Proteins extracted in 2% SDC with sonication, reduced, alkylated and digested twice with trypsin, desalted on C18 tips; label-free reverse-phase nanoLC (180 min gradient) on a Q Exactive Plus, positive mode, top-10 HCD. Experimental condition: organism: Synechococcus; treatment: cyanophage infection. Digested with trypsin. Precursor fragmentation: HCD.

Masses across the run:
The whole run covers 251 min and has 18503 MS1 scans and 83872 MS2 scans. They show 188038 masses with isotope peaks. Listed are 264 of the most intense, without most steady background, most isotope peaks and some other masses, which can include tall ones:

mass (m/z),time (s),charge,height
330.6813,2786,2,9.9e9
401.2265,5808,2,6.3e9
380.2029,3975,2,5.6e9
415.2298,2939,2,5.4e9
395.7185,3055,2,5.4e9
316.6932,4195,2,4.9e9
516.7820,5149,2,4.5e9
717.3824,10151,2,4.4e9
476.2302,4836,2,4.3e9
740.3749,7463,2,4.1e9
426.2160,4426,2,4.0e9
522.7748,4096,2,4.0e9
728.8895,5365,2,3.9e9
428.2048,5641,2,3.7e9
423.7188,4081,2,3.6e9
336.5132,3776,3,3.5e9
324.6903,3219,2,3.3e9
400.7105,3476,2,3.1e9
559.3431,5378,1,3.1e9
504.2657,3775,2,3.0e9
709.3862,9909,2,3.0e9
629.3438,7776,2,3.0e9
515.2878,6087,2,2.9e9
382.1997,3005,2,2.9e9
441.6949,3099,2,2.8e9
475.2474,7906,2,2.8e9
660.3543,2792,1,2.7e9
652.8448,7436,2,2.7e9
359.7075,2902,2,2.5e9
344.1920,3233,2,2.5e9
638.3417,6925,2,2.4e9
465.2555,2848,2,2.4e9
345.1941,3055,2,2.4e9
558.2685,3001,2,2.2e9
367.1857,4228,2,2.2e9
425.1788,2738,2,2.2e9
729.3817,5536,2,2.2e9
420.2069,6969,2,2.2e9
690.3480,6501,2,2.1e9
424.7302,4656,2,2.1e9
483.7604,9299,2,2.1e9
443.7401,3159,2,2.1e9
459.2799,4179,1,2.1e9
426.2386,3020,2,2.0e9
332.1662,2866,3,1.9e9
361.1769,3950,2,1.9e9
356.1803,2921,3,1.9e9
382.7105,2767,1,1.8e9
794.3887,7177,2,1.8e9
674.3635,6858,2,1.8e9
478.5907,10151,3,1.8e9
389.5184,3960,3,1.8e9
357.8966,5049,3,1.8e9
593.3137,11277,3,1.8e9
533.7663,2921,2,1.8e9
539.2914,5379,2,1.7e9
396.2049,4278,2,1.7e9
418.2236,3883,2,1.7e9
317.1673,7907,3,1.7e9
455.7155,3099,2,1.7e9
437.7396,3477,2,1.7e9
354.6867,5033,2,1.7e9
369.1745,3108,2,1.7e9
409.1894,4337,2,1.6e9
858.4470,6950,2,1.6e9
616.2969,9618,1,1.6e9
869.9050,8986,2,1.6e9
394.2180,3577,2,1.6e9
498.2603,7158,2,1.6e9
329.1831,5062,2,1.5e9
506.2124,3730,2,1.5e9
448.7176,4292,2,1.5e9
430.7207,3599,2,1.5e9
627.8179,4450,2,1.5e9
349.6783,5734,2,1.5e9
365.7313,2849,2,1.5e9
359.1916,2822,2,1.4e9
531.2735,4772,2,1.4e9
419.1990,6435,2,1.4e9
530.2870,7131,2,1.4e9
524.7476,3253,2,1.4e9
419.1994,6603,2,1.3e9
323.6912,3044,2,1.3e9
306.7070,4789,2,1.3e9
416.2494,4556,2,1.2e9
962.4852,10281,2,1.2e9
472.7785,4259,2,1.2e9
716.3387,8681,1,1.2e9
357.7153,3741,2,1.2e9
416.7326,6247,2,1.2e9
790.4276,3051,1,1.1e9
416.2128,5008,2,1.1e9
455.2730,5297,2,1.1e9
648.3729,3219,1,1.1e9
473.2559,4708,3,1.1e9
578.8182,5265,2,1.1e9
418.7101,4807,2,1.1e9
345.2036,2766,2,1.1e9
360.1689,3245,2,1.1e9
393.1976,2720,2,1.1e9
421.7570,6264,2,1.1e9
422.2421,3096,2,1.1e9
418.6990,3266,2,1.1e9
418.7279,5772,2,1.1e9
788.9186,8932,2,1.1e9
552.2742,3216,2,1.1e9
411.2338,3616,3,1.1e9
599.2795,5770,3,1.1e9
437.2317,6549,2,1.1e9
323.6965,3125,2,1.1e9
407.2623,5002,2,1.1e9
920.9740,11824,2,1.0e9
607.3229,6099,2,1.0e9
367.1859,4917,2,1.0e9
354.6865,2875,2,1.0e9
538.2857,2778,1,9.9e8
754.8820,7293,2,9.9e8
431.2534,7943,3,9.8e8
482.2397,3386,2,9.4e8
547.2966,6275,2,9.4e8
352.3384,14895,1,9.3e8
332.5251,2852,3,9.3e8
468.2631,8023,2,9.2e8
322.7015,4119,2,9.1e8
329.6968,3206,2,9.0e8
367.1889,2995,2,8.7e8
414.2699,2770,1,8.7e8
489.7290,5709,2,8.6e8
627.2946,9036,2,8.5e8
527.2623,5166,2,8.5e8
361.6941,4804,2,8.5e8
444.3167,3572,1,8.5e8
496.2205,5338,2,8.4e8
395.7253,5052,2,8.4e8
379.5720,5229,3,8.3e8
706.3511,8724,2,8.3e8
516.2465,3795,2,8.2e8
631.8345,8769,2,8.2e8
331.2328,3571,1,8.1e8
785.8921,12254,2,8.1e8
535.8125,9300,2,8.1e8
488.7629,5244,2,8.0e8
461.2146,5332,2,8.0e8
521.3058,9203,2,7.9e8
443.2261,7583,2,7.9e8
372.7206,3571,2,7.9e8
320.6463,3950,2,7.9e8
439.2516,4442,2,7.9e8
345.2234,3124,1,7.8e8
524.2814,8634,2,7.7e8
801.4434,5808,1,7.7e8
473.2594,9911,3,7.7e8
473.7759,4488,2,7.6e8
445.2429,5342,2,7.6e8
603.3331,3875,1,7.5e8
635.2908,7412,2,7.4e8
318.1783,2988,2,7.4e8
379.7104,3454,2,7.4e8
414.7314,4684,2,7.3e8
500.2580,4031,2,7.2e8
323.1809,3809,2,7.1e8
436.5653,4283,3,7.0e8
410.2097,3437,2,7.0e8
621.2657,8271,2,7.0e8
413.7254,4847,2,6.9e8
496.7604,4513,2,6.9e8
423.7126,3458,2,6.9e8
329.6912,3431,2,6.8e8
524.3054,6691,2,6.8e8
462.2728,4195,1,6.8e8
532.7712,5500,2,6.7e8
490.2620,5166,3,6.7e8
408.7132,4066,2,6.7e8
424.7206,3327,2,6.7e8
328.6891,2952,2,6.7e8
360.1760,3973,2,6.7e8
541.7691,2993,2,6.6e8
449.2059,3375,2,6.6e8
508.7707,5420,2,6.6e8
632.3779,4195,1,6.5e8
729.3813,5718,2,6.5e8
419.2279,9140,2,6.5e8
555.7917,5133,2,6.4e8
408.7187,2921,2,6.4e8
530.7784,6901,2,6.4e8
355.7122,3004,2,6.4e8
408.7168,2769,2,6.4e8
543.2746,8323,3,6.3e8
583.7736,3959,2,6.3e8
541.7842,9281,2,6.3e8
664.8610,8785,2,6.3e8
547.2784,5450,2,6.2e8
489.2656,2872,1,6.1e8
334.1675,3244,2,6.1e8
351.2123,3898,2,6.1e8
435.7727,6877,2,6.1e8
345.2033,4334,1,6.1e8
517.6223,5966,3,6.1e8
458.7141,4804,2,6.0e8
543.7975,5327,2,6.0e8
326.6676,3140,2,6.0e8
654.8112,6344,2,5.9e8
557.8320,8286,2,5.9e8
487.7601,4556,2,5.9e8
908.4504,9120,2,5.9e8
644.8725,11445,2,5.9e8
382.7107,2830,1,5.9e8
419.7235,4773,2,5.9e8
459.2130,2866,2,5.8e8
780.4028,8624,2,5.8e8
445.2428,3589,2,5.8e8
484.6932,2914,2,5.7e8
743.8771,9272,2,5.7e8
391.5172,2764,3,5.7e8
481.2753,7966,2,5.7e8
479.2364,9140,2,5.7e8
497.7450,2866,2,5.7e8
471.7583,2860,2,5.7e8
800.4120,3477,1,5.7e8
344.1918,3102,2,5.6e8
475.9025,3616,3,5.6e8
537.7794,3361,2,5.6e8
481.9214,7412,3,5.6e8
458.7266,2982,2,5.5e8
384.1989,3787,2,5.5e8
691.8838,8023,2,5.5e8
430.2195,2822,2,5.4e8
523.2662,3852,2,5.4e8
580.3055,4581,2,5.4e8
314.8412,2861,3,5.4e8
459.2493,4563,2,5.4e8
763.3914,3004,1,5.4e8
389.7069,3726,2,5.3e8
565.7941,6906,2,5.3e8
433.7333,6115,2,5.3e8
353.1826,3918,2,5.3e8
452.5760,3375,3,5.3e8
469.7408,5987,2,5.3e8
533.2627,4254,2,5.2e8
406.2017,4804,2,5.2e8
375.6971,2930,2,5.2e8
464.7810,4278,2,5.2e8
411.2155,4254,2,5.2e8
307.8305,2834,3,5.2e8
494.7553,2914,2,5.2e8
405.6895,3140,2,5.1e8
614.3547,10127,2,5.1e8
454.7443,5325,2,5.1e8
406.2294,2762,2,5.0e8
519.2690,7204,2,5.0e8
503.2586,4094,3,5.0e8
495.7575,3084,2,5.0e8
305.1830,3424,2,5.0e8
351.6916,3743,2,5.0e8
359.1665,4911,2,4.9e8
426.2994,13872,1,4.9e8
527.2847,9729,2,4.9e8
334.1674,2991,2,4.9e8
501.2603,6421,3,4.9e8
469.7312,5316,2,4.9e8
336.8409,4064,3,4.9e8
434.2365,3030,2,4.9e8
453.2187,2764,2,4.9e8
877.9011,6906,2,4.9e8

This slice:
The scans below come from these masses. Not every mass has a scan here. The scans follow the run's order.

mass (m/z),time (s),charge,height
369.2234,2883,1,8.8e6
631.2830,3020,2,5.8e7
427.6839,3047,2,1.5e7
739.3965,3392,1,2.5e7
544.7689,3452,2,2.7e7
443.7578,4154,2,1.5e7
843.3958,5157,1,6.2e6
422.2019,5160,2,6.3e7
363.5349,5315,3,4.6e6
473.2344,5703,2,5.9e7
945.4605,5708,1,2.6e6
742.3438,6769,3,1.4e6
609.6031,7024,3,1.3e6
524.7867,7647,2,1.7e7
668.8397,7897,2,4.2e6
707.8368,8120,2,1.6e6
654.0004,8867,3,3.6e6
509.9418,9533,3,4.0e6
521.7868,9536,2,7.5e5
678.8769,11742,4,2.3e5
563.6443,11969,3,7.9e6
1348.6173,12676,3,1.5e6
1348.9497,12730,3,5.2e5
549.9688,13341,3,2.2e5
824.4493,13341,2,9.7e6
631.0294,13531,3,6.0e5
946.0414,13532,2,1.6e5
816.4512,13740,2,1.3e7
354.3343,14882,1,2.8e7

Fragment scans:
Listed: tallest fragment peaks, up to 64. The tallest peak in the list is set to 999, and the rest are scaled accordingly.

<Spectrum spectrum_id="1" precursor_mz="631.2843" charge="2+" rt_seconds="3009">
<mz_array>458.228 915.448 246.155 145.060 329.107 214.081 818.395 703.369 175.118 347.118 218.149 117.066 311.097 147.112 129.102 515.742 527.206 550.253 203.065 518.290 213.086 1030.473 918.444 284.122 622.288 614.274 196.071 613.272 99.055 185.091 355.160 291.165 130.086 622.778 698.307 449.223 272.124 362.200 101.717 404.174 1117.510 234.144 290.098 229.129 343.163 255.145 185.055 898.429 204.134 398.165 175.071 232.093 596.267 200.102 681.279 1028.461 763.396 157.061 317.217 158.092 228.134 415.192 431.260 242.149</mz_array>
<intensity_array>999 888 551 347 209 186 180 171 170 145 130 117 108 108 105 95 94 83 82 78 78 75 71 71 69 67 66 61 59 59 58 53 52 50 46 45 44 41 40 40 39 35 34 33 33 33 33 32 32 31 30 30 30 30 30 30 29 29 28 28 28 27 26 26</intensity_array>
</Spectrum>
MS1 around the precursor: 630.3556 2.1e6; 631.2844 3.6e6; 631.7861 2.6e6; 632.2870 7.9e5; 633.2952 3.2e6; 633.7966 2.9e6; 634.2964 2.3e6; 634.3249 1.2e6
Ions assigned: 458.228: y9++, 915.448: y9, 145.060: b2, 329.107: b4-H2O, 214.081: b3-H2O, 818.395: y8, 703.369: y7, 347.118: b4, 218.149: y2, 117.066: a2, 147.112: y1, 129.102: y1-H2O, 515.742: y10++, 550.253: y11-H2O++, 203.065: SD internal, 518.290: y5, 213.086: DP internal, 1030.473: y10, 284.122: PDA internal, 185.091: DP-CO internal, 130.086: y1-NH3, 449.223: y9-H2O++, 1117.510: y11, 290.098: SSD internal, 185.055: SD-H2O internal, 898.429: y9-NH3, 398.165: PDAN internal, 175.071: SS internal, 232.093: b3, 157.061: SS-H2O internal, 317.217: y3, 415.192: NSNV internal, 431.260: y4
Putative peptide: GSSDPDANSNVAK (prob. 99%)

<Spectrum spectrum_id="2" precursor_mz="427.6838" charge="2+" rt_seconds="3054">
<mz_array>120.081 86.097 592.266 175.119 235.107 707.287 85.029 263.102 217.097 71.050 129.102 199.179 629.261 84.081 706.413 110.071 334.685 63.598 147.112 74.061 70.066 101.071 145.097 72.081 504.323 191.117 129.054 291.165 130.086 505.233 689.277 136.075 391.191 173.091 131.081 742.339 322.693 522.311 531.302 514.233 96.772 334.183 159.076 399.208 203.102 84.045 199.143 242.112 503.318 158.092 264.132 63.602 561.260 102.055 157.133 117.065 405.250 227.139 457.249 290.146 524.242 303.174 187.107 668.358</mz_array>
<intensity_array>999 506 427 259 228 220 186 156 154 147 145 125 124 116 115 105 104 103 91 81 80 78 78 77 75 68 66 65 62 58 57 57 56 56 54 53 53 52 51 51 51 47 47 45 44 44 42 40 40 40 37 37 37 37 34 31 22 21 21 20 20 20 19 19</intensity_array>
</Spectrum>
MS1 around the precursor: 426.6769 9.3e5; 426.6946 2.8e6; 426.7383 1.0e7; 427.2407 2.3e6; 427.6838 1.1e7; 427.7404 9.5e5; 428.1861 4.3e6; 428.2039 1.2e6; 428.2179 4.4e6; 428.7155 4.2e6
Ions assigned: 120.081: imm F, 592.266: y5, 175.119: y1, 235.107: a2, 707.287: y6, 263.102: b2, 74.061: imm T, 505.233: y4, 689.277: y6-H2O, 391.191: y3, 158.092: y1-NH3, 290.146: y2
Putative peptide: FDSNTDR (prob. 99%)

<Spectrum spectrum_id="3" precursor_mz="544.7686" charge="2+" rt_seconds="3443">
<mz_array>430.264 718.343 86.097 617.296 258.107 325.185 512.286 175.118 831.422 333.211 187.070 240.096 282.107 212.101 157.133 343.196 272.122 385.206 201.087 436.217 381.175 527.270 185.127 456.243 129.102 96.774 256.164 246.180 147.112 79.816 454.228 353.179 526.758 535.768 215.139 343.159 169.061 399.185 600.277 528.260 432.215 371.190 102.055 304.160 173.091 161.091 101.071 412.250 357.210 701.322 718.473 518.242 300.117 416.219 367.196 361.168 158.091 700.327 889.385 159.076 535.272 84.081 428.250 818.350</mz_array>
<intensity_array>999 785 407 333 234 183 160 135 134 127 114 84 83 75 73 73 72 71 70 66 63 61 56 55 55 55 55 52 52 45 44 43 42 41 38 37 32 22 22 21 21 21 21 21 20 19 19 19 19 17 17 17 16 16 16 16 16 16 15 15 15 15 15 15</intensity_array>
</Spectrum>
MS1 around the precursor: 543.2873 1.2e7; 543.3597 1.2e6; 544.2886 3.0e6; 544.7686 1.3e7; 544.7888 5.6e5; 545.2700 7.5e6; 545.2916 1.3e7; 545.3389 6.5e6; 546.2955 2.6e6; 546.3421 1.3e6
Ions assigned: 718.343: y6, 86.097: imm L/I, 617.296: y5, 258.107: b3, 175.118: y1, 831.422: y7, 187.070: b2, 240.096: b3-H2O, 157.133: AI-CO internal, 343.196: a4, 185.127: AI internal, 454.228: b5-H2O, 353.179: b4-H2O, 215.139: IT internal, 169.061: b2-H2O, 432.215: y3, 371.190: b4, 102.055: a1, 304.160: y2, 173.091: TA internal, 101.071: imm Q, 357.210: AITA internal, 701.322: y6-NH3, 416.219: y7++, 158.091: y1-NH3, 700.327: y6-H2O, 159.076: a2
Putative peptide: EGAITANQER (prob. 99%)

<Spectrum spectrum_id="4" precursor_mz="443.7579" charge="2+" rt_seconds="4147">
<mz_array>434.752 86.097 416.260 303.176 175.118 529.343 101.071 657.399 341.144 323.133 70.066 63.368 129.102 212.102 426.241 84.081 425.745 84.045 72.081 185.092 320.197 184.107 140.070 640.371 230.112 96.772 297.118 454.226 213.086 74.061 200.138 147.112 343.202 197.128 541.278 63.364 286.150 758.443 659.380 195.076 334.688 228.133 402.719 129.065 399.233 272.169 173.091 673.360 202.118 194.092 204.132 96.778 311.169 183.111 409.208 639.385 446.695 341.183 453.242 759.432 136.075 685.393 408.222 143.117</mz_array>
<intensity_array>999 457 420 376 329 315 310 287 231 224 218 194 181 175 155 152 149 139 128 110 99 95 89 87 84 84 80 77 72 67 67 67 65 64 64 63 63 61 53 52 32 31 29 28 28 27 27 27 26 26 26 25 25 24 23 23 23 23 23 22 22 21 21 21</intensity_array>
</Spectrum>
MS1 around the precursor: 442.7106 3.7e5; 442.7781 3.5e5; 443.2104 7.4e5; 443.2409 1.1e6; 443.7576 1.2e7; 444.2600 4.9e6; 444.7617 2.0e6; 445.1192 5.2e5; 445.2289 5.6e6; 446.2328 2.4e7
Ions assigned: 434.752: parent-H2O++, 86.097: imm L/I, 416.260: y3, 303.176: y2, 175.118: y1, 529.343: y4, 101.071: a1, 657.399: y5, 341.144: b3-NH3, 212.102: b2-H2O, 84.045: imm Q-NH3, 640.371: y5-NH3, 230.112: b2, 454.226: b4-NH3, 213.086: b2-NH3, 74.061: imm T, 286.150: y2-NH3, 758.443: y6, 399.233: y3-NH3, 202.118: a2, 453.242: b4-H2O
Putative peptide: QTQLIQR (prob. 99%)

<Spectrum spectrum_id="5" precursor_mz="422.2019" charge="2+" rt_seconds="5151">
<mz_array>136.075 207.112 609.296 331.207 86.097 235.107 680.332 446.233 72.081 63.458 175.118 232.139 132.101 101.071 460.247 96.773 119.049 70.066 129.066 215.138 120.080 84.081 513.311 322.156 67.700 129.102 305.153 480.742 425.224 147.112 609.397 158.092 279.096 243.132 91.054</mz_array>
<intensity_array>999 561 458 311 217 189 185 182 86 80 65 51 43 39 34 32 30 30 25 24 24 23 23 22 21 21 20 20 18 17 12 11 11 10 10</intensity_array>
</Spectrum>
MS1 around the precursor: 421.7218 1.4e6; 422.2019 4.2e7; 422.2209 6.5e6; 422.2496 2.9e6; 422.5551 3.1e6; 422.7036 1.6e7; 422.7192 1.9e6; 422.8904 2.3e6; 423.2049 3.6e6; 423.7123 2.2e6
Ions assigned: 136.075: imm Y, 207.112: a2, 609.296: y5, 331.207: y3, 235.107: b2, 680.332: y6, 446.233: y4, 72.081: imm V, 175.118: y1, 232.139: y2, 305.153: y5++, 158.092: y1-NH3, 279.096: YD internal
Putative peptide: YAYDVGR (prob. 99%)

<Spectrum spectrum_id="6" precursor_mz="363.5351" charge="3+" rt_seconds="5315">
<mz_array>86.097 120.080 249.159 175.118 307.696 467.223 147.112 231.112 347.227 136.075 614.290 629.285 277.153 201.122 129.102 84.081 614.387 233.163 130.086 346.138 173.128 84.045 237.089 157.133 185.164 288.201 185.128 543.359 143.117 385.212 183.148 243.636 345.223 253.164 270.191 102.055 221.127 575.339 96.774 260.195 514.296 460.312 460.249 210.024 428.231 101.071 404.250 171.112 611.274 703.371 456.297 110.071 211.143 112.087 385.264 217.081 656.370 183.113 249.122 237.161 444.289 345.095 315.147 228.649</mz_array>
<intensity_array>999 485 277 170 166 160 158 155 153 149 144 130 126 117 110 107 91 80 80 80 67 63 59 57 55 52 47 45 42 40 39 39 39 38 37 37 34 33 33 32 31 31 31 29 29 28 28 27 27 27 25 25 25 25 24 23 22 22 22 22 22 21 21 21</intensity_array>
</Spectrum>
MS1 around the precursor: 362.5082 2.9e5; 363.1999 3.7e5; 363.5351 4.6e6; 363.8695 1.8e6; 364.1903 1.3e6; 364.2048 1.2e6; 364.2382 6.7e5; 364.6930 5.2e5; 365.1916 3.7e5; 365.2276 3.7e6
Ions assigned: 86.097: imm L/I, 147.112: y1, 347.227: y3, 629.285: b5, 129.102: y1-H2O, 84.081: imm K-NH3, 130.086: y1-NH3, 84.045: imm E-H2O, 253.164: b2-NH3, 270.191: b2, 102.055: imm E, 575.339: y5, 260.195: y2, 460.312: y4, 611.274: b5-H2O, 112.087: imm R-NH3, 249.122: b4-NH3++, 315.147: b5++
Putative peptide: LRN(deam)EDISLK (prob. 98%)

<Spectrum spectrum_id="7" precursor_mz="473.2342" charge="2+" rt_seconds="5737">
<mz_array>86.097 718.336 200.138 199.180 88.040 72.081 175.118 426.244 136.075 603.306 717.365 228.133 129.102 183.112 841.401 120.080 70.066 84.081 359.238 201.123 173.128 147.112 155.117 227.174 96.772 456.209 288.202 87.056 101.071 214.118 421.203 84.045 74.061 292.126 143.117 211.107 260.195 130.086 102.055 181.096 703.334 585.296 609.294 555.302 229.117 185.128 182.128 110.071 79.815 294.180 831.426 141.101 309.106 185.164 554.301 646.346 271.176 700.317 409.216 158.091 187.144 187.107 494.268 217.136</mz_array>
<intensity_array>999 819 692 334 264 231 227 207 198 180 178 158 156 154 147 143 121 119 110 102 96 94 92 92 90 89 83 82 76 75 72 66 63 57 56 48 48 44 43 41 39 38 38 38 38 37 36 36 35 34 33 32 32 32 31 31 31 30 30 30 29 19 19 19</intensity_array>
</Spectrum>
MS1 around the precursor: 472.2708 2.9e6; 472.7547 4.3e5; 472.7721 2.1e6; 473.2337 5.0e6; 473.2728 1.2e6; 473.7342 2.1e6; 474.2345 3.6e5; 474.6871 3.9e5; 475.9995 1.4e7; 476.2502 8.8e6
Ions assigned: 86.097: imm L/I, 718.336: y6, 200.138: a2, 88.040: imm D, 175.118: y1, 603.306: y5, 228.133: b2, 359.238: y3, 201.123: LD-CO internal, 288.202: y2, 87.056: a1, 84.045: imm E-H2O, 211.107: b2-NH3, 102.055: imm E, 585.296: y5-H2O, 229.117: LD internal, 185.128: AL internal, 271.176: y2-NH3, 700.317: y6-H2O, 158.091: y1-NH3
Putative peptide: NLDEDALR (prob. 99%)

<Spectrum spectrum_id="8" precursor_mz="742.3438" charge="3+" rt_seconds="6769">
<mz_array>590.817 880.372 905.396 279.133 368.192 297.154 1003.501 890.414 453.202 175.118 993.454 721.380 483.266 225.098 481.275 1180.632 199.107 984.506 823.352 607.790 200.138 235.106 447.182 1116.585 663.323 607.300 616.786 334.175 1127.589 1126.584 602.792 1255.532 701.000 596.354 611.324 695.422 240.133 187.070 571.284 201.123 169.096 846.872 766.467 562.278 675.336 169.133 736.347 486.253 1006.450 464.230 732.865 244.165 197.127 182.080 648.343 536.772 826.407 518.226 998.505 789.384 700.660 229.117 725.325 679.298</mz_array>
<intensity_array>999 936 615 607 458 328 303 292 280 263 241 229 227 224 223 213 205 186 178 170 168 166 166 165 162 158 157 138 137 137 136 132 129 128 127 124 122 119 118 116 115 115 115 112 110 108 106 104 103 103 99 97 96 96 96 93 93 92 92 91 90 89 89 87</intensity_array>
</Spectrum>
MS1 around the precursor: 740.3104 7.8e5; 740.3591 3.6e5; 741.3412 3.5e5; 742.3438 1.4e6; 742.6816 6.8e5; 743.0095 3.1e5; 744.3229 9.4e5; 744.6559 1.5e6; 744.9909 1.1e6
Ions assigned: 880.372: y7, 175.118: y1, 993.454: y8, 225.098: b2, 823.352: y6, 663.323: y5, 616.786: b10++, 562.278: y4, 736.347: parent-H2O+++, 486.253: b8++, 536.772: b9++
Putative peptide: SHAVK(cam)IYDTC(cam)IGC(cam)TQC(cam)VR (prob. 55%); SHAVKIYD(cam)TC(cam)IGC(cam)TQC(cam)VR (prob. 10%); other (prob. 35%)
Positional isomers that this scan does not fully resolve.

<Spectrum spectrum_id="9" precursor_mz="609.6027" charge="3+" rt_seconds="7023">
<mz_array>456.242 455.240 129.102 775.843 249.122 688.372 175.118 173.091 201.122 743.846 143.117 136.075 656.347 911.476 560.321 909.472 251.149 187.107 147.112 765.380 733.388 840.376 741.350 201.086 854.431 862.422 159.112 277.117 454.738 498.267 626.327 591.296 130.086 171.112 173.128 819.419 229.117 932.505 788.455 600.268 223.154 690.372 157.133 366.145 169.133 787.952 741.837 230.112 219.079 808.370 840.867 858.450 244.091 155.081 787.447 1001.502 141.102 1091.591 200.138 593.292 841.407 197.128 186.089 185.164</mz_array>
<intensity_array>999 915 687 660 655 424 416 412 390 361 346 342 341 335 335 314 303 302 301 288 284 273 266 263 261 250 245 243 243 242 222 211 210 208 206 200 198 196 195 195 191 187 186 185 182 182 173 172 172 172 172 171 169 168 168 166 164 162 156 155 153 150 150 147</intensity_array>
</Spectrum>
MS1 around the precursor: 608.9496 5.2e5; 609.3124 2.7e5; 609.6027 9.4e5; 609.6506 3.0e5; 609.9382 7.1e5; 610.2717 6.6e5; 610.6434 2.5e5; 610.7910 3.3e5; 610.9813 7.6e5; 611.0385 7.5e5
Ions assigned: 129.102: y1-H2O, 775.843: y13++, 249.122: a2, 743.846: y13-CH4SO++, 136.075: imm Y, 147.112: y1, 277.117: b2, 130.086: y1-NH3
Putative peptide: FEGC(cam)YHGHADM(ox)FLVK (prob. 60%); other (prob. 40%)

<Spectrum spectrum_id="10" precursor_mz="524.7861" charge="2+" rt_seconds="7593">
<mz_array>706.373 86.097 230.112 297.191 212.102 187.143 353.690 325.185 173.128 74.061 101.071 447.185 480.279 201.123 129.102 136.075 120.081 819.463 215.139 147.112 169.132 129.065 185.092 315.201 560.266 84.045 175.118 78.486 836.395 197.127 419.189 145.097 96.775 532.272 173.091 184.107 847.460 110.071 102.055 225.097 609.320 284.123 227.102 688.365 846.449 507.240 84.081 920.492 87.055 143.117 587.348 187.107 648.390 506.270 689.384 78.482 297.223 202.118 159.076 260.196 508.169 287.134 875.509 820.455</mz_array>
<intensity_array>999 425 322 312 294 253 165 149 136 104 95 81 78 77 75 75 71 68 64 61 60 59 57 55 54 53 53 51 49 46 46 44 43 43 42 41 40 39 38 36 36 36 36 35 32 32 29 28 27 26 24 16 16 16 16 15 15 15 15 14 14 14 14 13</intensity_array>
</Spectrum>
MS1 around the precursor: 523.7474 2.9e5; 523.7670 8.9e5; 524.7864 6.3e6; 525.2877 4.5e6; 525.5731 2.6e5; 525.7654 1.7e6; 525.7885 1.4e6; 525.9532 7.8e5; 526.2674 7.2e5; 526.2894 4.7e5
Ions assigned: 706.373: y6, 86.097: imm L/I, 230.112: b3, 212.102: b3-H2O, 187.143: TI-CO internal, 353.690: y6++, 325.185: b4-H2O, 74.061: imm T, 101.071: a2, 447.185: PEGY internal, 480.279: y4, 129.102: y1-H2O, 136.075: imm Y, 819.463: y7, 215.139: TI internal, 147.112: y1, 129.065: b2, 560.266: PEGYL internal, 84.045: imm E-H2O, 197.127: TI-H2O internal, 145.097: AT-CO internal, 173.091: AT internal, 102.055: imm E, 609.320: y5, 284.123: PEG internal, 227.102: PE internal, 688.365: y6-H2O, 84.081: imm K-NH3, 202.118: a3, 260.196: y2
Putative peptide: GATIPEGYLK (prob. 99%)

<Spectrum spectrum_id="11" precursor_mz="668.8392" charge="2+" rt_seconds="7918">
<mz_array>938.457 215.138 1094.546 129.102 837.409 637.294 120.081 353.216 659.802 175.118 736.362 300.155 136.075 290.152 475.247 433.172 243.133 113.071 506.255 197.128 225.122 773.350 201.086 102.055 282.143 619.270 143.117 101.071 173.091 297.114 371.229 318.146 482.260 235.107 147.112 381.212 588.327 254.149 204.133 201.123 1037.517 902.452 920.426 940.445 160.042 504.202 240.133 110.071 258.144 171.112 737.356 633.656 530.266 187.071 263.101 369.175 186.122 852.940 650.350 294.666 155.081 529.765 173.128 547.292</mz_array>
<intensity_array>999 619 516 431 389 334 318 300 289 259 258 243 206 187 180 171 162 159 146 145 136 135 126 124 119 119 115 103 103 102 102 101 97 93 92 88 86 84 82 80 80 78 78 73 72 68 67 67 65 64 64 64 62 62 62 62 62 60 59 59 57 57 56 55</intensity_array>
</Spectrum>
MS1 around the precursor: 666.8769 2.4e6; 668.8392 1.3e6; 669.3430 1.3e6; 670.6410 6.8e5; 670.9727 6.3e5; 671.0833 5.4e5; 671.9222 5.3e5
Ions assigned: 938.457: y8, 215.138: a2, 1094.546: y10, 837.409: y7, 637.294: y5, 175.118: y1, 736.362: y6, 300.155: b3, 243.133: b2, 506.255: y4, 225.122: b2-H2O, 102.055: a1, 282.143: b3-H2O, 143.117: IG-CO internal, 371.229: IGVT internal, 482.260: b5-H2O, 381.212: b4-H2O, 201.123: VT internal, 1037.517: y9, 240.133: GVT-H2O internal, 258.144: GVT internal, 171.112: IG internal, 173.128: VT-CO internal
Putative peptide: EIGVTTVMTTER (prob. 99%)

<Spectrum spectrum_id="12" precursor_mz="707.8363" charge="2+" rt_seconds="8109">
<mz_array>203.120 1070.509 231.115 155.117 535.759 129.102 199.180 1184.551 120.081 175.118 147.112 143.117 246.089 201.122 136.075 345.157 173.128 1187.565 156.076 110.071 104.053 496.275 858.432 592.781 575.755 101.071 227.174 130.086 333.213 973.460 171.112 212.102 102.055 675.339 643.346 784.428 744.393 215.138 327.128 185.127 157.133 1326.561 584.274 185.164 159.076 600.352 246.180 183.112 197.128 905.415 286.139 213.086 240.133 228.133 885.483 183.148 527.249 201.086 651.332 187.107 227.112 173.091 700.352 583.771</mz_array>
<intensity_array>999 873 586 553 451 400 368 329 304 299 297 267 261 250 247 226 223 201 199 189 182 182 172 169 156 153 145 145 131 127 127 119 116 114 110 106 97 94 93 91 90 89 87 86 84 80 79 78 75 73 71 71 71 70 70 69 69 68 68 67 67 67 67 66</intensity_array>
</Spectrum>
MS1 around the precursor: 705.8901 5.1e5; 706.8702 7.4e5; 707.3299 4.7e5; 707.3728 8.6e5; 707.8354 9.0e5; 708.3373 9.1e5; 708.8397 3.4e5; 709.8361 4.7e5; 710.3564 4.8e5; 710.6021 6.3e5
Ions assigned: 203.120: a2, 1070.509: y9, 231.115: b2, 535.759: y9++, 129.102: y1-H2O, 1184.551: y10, 120.081: imm F, 147.112: y1, 246.089: MN internal, 136.075: imm Y, 345.157: b3, 104.053: imm M, 496.275: y4, 858.432: y7, 592.781: y10++, 130.086: y1-NH3, 333.213: y3, 973.460: y8, 212.102: NP internal, 643.346: y5, 744.393: y6, 327.128: NPD internal, 584.274: y10-H2O++ M+1, 246.180: y2, 213.086: PD internal, 527.249: y9-NH3++, 187.107: SV internal, 583.771: y10-H2O++
Putative peptide: VMNPDNTFYSVK (prob. 99%)

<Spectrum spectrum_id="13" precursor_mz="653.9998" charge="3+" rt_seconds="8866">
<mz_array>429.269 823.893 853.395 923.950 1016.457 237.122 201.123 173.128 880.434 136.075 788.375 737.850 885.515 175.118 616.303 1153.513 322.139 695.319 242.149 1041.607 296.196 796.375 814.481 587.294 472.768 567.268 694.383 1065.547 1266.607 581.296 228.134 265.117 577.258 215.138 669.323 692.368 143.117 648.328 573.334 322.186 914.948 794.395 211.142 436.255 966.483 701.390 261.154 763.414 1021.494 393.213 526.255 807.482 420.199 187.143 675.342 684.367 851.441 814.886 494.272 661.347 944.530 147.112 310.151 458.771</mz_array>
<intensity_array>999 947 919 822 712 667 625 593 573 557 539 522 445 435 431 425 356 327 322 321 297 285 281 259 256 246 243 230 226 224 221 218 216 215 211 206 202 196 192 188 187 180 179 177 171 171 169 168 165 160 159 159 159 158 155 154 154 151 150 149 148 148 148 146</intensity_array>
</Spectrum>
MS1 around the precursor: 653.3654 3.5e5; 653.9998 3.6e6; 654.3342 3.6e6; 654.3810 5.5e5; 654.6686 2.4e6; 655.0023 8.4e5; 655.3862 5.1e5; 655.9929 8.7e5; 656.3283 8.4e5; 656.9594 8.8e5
Ions assigned: 823.893: y16++, 853.395: y9, 923.950: y18++, 1016.457: y10, 201.123: b2, 173.128: a2, 880.434: y17++, 136.075: imm Y, 788.375: y15++, 737.850: y14++, 175.118: y1, 616.303: y18+++, 1153.513: y11, 322.139: YGT internal, 695.319: y7, 296.196: b3-H2O, 796.375: y8, 587.294: y17+++, 472.768: b9++, 567.268: y5, 694.383: b7, 1266.607: y12, 577.258: y11++, 669.323: y13++, 648.328: parent-NH3+++, 322.186: HAL internal, 914.948: y18-H2O++, 420.199: y4, 814.886: y16-H2O++, 944.530: b9, 310.151: ATH internal
Putative peptide: ISIATHALHYGTGAFGGMR (prob. 99%)

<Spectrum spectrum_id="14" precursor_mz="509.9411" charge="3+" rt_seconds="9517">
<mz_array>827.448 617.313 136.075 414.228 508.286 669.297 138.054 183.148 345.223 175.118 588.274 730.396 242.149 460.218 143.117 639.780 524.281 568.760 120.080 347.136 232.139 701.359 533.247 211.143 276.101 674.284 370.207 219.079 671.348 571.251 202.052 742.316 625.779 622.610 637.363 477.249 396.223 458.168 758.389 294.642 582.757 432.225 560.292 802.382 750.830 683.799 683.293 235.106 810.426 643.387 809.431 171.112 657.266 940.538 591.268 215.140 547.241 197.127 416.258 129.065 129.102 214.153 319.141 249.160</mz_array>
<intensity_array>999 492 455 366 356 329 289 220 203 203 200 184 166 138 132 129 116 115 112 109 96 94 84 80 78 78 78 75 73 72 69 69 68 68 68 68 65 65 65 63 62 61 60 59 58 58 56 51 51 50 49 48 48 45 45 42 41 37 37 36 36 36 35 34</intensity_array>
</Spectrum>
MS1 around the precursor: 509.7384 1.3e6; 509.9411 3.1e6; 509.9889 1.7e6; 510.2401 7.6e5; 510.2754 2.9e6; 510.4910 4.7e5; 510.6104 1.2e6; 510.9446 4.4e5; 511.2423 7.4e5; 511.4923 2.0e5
Ions assigned: 827.448: y7, 617.313: y5, 414.228: y7++, 183.148: IP-CO internal, 175.118: y1, 588.274: b6, 730.396: y6, 242.149: LQ internal, 460.218: b5, 143.117: IG-CO internal, 524.281: b6-CH4SO, 120.080: imm F, 347.136: b4, 701.359: b7, 211.143: IP internal, 276.101: b3, 370.207: GALQ internal, 219.079: b2, 571.251: b6-NH3, 637.363: b7-CH4SO, 396.223: b5-CH4SO, 432.225: a5, 560.292: y4, 810.426: y7-NH3, 809.431: y7-H2O, 171.112: IG internal, 940.538: y8, 129.065: GA internal, 214.153: LQ-CO internal, 319.141: a4
Putative peptide: AM(ox)GALQIPIGTFHR (prob. 99%)

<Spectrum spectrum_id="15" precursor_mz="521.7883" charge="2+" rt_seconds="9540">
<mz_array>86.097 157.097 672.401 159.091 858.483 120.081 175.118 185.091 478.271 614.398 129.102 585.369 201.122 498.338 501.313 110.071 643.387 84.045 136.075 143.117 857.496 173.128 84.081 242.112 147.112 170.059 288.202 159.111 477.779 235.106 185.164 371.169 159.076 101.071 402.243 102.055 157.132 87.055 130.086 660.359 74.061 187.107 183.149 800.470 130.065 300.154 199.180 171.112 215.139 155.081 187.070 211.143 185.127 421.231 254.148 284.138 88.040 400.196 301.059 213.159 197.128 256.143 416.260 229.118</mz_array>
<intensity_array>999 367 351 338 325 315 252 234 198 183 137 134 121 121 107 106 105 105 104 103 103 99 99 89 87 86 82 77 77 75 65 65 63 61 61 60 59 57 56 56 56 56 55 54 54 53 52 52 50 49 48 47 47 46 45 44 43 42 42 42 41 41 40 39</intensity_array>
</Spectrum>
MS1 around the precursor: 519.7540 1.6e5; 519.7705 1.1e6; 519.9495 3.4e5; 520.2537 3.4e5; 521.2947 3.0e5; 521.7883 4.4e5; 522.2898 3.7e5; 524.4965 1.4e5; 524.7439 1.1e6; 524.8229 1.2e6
Ions assigned: 86.097: imm L/I, 157.097: a2, 672.401: y6, 159.091: imm W, 858.483: y7, 175.118: y1, 185.091: b2, 478.271: y8++, 585.369: y5, 498.338: y4, 288.202: y2, 371.169: b3, 183.149: PL-CO internal, 211.143: PL internal, 421.231: y7-NH3++, 284.138: PW internal, 256.143: PW-CO internal
Putative peptide: SPWSSPLLR (prob. 99%)

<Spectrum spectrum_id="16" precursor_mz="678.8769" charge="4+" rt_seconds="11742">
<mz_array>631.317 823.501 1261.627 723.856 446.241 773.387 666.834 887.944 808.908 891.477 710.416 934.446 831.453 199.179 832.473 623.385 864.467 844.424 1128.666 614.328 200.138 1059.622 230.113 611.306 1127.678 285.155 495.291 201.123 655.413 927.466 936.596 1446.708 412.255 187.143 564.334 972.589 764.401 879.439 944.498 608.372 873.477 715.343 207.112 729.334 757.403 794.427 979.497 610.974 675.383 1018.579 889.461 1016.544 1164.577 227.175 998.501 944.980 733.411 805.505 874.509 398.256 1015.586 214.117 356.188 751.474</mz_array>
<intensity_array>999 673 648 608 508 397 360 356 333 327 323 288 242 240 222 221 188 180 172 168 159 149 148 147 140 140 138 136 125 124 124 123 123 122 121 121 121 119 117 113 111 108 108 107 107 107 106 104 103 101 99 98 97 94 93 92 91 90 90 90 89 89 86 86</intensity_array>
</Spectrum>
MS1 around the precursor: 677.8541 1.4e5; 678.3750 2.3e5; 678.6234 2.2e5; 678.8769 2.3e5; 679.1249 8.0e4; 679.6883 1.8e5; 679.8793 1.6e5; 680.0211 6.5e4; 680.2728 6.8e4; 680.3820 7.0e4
Ions assigned: 631.317: y10++, 823.501: b9, 1261.627: y10, 723.856: y12++, 773.387: y13++, 666.834: y11++, 887.944: y16++, 808.908: y14++, 710.416: b8, 199.179: LI-CO internal, 864.467: y6, 844.424: y15++, 614.328: y4, 230.113: SAA internal, 285.155: AVN internal, 495.291: PGGLGL internal, 201.123: b2, 1446.708: y12, 412.255: b9++, 879.439: y16-NH3++, 715.343: y12-NH3++, 979.497: y7, 1164.577: y9, 227.175: LI internal, 214.117: VN internal, 356.188: AAVN internal
Putative peptide: SLKPGGLGLISAAVNAPNADHIYLYR at M+2 (prob. 99%)

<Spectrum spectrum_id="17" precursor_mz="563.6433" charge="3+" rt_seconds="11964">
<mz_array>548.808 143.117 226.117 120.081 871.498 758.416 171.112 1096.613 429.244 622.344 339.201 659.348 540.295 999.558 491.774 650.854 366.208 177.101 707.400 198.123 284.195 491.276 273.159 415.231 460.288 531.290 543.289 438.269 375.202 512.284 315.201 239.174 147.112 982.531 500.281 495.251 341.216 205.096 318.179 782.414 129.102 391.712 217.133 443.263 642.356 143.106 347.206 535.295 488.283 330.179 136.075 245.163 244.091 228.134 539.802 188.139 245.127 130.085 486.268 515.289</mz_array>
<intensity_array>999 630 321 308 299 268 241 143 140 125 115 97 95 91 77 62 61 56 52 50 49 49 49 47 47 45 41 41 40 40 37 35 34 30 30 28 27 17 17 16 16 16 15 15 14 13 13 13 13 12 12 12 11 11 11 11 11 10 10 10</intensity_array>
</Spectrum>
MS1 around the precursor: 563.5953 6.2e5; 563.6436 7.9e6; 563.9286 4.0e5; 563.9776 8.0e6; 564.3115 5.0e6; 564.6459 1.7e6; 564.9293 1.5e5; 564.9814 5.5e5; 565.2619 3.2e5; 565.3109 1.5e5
Ions assigned: nothing assigned
Putative peptide: no peptide assigned

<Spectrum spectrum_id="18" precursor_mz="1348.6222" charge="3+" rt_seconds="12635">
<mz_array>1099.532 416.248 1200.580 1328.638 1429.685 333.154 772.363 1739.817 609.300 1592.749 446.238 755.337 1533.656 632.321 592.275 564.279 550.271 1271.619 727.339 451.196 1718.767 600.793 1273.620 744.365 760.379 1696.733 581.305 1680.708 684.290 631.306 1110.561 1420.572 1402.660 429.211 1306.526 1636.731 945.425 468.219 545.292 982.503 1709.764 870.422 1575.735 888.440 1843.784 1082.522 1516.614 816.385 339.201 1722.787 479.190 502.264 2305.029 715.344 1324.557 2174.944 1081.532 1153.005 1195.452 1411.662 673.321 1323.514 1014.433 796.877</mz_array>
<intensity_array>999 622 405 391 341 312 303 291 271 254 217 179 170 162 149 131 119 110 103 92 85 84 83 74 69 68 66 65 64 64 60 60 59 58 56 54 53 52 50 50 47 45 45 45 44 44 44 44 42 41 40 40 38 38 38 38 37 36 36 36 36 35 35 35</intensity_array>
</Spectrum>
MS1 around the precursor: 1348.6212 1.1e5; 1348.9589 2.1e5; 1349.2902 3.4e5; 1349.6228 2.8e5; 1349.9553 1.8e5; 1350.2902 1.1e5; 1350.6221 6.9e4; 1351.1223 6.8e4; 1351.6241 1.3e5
Ions assigned: 1099.532: y10, 416.248: y4, 1200.580: y11, 1328.638: y13, 1429.685: y14, 333.154: b3, 772.363: b6, 1739.817: y16, 609.300: b5, 1592.749: y15, 446.238: b4, 755.337: b6-NH3, 632.321: y6, 592.275: b5-NH3, 550.271: y10++, 1271.619: y12, 600.793: y11++, 1273.620: b10, 744.365: a6, 760.379: y7, 581.305: a5, 684.290: PNQQSE internal, 631.306: PIQYE internal, 1110.561: b9, 1402.660: b11, 429.211: b4-NH3, 1636.731: y29++, 468.219: PNQQ internal, 545.292: y5, 982.503: b8, 1709.764: y30-NH3++, 888.440: y8, 339.201: PIQ internal, 1722.787: y16-NH3, 502.264: YPIQ internal, 2305.029: b19, 715.344: y14++, 1081.532: y10-H2O, 1411.662: y14-H2O, 796.877: y15++
Putative peptide: NAFLYYPIQYEGQEC(cam)SNNIFYTGATPNQQSEPATK (prob. 99%)

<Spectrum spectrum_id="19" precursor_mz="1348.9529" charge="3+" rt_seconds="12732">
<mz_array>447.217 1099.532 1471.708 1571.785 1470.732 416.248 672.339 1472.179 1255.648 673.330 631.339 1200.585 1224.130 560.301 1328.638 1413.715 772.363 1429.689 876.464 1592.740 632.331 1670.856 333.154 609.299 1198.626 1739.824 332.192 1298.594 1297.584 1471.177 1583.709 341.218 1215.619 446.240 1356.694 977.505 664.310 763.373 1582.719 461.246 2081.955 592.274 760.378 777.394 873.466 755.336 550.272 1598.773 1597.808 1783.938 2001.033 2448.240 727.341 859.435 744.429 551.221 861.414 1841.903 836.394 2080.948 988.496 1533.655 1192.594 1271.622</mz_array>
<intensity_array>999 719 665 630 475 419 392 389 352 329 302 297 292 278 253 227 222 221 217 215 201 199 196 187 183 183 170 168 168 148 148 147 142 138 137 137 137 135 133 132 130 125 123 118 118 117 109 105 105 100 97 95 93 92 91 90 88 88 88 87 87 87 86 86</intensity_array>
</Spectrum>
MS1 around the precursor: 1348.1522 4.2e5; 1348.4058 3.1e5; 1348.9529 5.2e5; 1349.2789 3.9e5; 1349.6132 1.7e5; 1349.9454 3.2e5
Ions assigned: 1099.532: y10, 416.248: y4, 1200.585: y11, 1328.638: y13, 772.363: b6, 1429.689: y14, 1592.740: y15, 632.331: y6, 333.154: b3, 609.299: b5, 1739.824: y16, 446.240: b4, 592.274: b5-NH3, 760.378: y7, 755.336: b6-NH3, 550.272: y10++, 861.414: y16-H2O++, 1271.622: y12
Putative peptide: NAFLYYPIQYEGQEC(cam)SNNIFYTGATPNQQSEPATK at M+1 (prob. 75%); NAFLYYPIQYEGQEC(cam)SN(deam)NIFYTGATPNQQSEPATK (prob. 5%); NAFLYYPIQYEGQEC(cam)SNN(deam)IFYTGATPNQQSEPATK (prob. 5%)

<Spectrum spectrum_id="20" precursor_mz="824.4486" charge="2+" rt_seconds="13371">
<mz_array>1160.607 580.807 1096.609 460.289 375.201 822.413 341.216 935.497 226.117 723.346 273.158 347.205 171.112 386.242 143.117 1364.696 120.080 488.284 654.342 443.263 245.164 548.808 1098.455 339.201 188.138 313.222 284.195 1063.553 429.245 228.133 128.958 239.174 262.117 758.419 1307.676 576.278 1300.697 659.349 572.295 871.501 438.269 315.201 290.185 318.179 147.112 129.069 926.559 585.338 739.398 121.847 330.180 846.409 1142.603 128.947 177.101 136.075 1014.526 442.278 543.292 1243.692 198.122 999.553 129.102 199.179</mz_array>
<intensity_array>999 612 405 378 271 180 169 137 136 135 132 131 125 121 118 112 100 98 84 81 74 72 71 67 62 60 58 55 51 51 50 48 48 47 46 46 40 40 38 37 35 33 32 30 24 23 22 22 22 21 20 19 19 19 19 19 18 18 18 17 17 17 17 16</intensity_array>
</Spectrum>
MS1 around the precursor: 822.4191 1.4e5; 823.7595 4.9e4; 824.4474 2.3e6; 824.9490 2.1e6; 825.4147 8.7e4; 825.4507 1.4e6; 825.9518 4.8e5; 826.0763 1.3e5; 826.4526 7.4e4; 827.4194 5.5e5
Ions assigned: 1160.607: y11, 580.807: y11++, 1096.609: y11-CH4SO, 460.289: a5, 822.413: y8, 341.216: b4, 935.497: y9, 226.117: PQ internal, 723.346: y7, 171.112: b2, 143.117: a2, 1364.696: y13, 120.080: imm F, 488.284: b5, 654.342: y12++, 548.808: y11-CH4SO++, 339.201: PQI internal, 313.222: a4, 284.195: b3, 1063.553: y10, 429.245: y5, 758.419: y8-CH4SO, 1307.676: y12, 576.278: y6, 1300.697: y13-CH4SO, 659.349: y7-CH4SO, 572.295: y11-NH3++, 871.501: y9-CH4SO, 438.269: PQIV internal, 315.201: y3, 318.179: LGF internal, 147.112: y1, 585.338: b6, 739.398: y14++, 198.122: PQ-CO internal, 999.553: y10-CH4SO, 129.102: y1-H2O
Putative peptide: GILGFPQIVFM(ox)GGPAK (prob. 99%)

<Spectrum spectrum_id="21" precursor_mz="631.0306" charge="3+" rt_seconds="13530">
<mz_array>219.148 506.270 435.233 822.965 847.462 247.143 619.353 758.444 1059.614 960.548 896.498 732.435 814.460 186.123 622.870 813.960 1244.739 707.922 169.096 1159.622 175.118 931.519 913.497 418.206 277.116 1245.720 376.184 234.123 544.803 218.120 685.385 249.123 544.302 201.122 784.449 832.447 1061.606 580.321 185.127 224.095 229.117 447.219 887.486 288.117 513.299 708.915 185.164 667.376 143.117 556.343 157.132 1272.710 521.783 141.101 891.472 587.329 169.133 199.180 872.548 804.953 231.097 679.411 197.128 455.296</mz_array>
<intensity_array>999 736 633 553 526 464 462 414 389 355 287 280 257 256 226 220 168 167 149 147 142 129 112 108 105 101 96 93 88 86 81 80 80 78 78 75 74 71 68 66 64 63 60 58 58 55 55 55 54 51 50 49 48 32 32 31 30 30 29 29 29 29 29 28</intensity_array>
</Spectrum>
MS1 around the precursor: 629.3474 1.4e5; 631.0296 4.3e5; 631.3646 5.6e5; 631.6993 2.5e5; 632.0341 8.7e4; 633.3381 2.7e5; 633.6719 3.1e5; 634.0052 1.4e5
Ions assigned: 219.148: a2, 506.270: y4, 435.233: y3, 822.965: y14++, 847.462: y7, 247.143: b2, 619.353: y5, 758.444: y13++, 1059.614: y9, 960.548: y8, 896.498: y15++, 732.435: y6, 814.460: y14-NH3++, 622.870: y10++, 813.960: y14-H2O++, 1244.739: y10, 707.922: y12++, 169.096: AP internal, 1159.622: b10, 175.118: y1, 931.519: b8, 418.206: y3-NH3, 277.116: FE internal, 376.184: b3, 218.120: y3++, 249.123: FE-CO internal, 201.122: ID-CO internal, 832.447: b7, 580.321: b10++, 185.127: LA internal, 229.117: ID internal, 887.486: y15-H2O++, 288.117: ETG internal, 513.299: K(cam)VID internal, 157.132: LA-CO internal, 1272.710: b11, 141.101: AP-CO internal, 231.097: ET internal, 679.411: y11++, 455.296: GIK(cam)V internal
Putative peptide: VFETGIK(cam)VIDLLAPYR (prob. 90%)

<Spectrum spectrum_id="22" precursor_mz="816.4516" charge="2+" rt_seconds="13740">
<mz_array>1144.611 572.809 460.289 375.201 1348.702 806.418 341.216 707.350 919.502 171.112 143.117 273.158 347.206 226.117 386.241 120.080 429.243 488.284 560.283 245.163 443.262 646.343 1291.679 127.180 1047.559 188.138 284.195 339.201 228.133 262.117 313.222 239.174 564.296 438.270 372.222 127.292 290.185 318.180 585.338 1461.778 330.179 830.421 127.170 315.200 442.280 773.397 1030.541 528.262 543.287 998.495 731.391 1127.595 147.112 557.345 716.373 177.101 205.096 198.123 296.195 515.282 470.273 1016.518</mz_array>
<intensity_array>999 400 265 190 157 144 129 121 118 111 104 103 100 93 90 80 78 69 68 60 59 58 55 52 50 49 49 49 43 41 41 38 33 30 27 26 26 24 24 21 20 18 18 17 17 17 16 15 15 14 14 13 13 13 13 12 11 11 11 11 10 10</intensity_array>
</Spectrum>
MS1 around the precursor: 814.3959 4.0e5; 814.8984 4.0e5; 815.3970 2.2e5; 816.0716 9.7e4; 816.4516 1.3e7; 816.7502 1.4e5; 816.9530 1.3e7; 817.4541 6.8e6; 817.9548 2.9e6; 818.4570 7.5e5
Against scan 20, this peptide measures about 15.99 Da lighter. The peaks in common include that scan's b2, b3, b4, b5, b6, y1, y3 and y5. Moved by the same mass: that scan's y6 to 560.283, y7 to 707.350, y8 to 806.418, y9 to 919.502, y10 to 1047.559.
Ions assigned: 1144.611: y11, 572.809: y11++, 460.289: a5, 1348.702: y13, 806.418: y8, 341.216: b4, 707.350: y7, 919.502: y9, 171.112: b2, 143.117: a2, 226.117: PQ internal, 120.080: imm F, 429.243: y5, 488.284: b5, 560.283: y6, 646.343: y12++, 1291.679: y12, 1047.559: y10, 284.195: b3, 339.201: PQI internal, 313.222: a4, 564.296: y11-NH3++, 438.270: PQIV internal, 372.222: y4, 318.180: LGF internal, 585.338: b6, 1461.778: y14, 315.200: y3, 1030.541: y10-NH3, 731.391: y14++, 1127.595: y11-NH3, 147.112: y1, 557.345: a6, 716.373: PQIVFM internal, 177.101: GF-CO internal, 205.096: GF internal, 198.123: PQ-CO internal, 470.273: b5-H2O
Putative peptide: GILGFPQIVFMGGPAK (prob. 99%)

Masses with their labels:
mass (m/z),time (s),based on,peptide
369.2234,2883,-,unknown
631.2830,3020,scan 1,GSSDPDANSNVAK
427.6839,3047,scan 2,FDSNTDR
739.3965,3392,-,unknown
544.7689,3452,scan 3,EGAITANQER
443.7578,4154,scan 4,QTQLIQR
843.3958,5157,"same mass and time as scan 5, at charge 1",YAYDVGR
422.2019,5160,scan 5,YAYDVGR
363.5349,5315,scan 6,LRN(deam)EDISLK
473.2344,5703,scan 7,NLDEDALR
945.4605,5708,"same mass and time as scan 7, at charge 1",NLDEDALR
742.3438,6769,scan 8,SHAVK(cam)IYDTC(cam)IGC(cam)TQC(cam)VR (uncertain)
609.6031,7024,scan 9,FEGC(cam)YHGHADM(ox)FLVK (uncertain)
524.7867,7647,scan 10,GATIPEGYLK
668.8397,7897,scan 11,EIGVTTVMTTER
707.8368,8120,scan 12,VMNPDNTFYSVK
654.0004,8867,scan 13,ISIATHALHYGTGAFGGMR
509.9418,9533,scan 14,AM(ox)GALQIPIGTFHR
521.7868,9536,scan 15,SPWSSPLLR
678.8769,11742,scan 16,SLKPGGLGLISAAVNAPNADHIYLYR at M+2
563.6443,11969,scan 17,unknown
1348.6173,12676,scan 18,NAFLYYPIQYEGQEC(cam)SNNIFYTGATPNQQSEPATK
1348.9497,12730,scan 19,NAFLYYPIQYEGQEC(cam)SNNIFYTGATPNQQSEPATK at M+1 (modification uncertain)
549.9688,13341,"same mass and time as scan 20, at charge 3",GILGFPQIVFM(ox)GGPAK
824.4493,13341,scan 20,GILGFPQIVFM(ox)GGPAK
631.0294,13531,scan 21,VFETGIK(cam)VIDLLAPYR
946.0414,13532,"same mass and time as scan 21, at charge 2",VFETGIK(cam)VIDLLAPYR
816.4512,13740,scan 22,GILGFPQIVFMGGPAK
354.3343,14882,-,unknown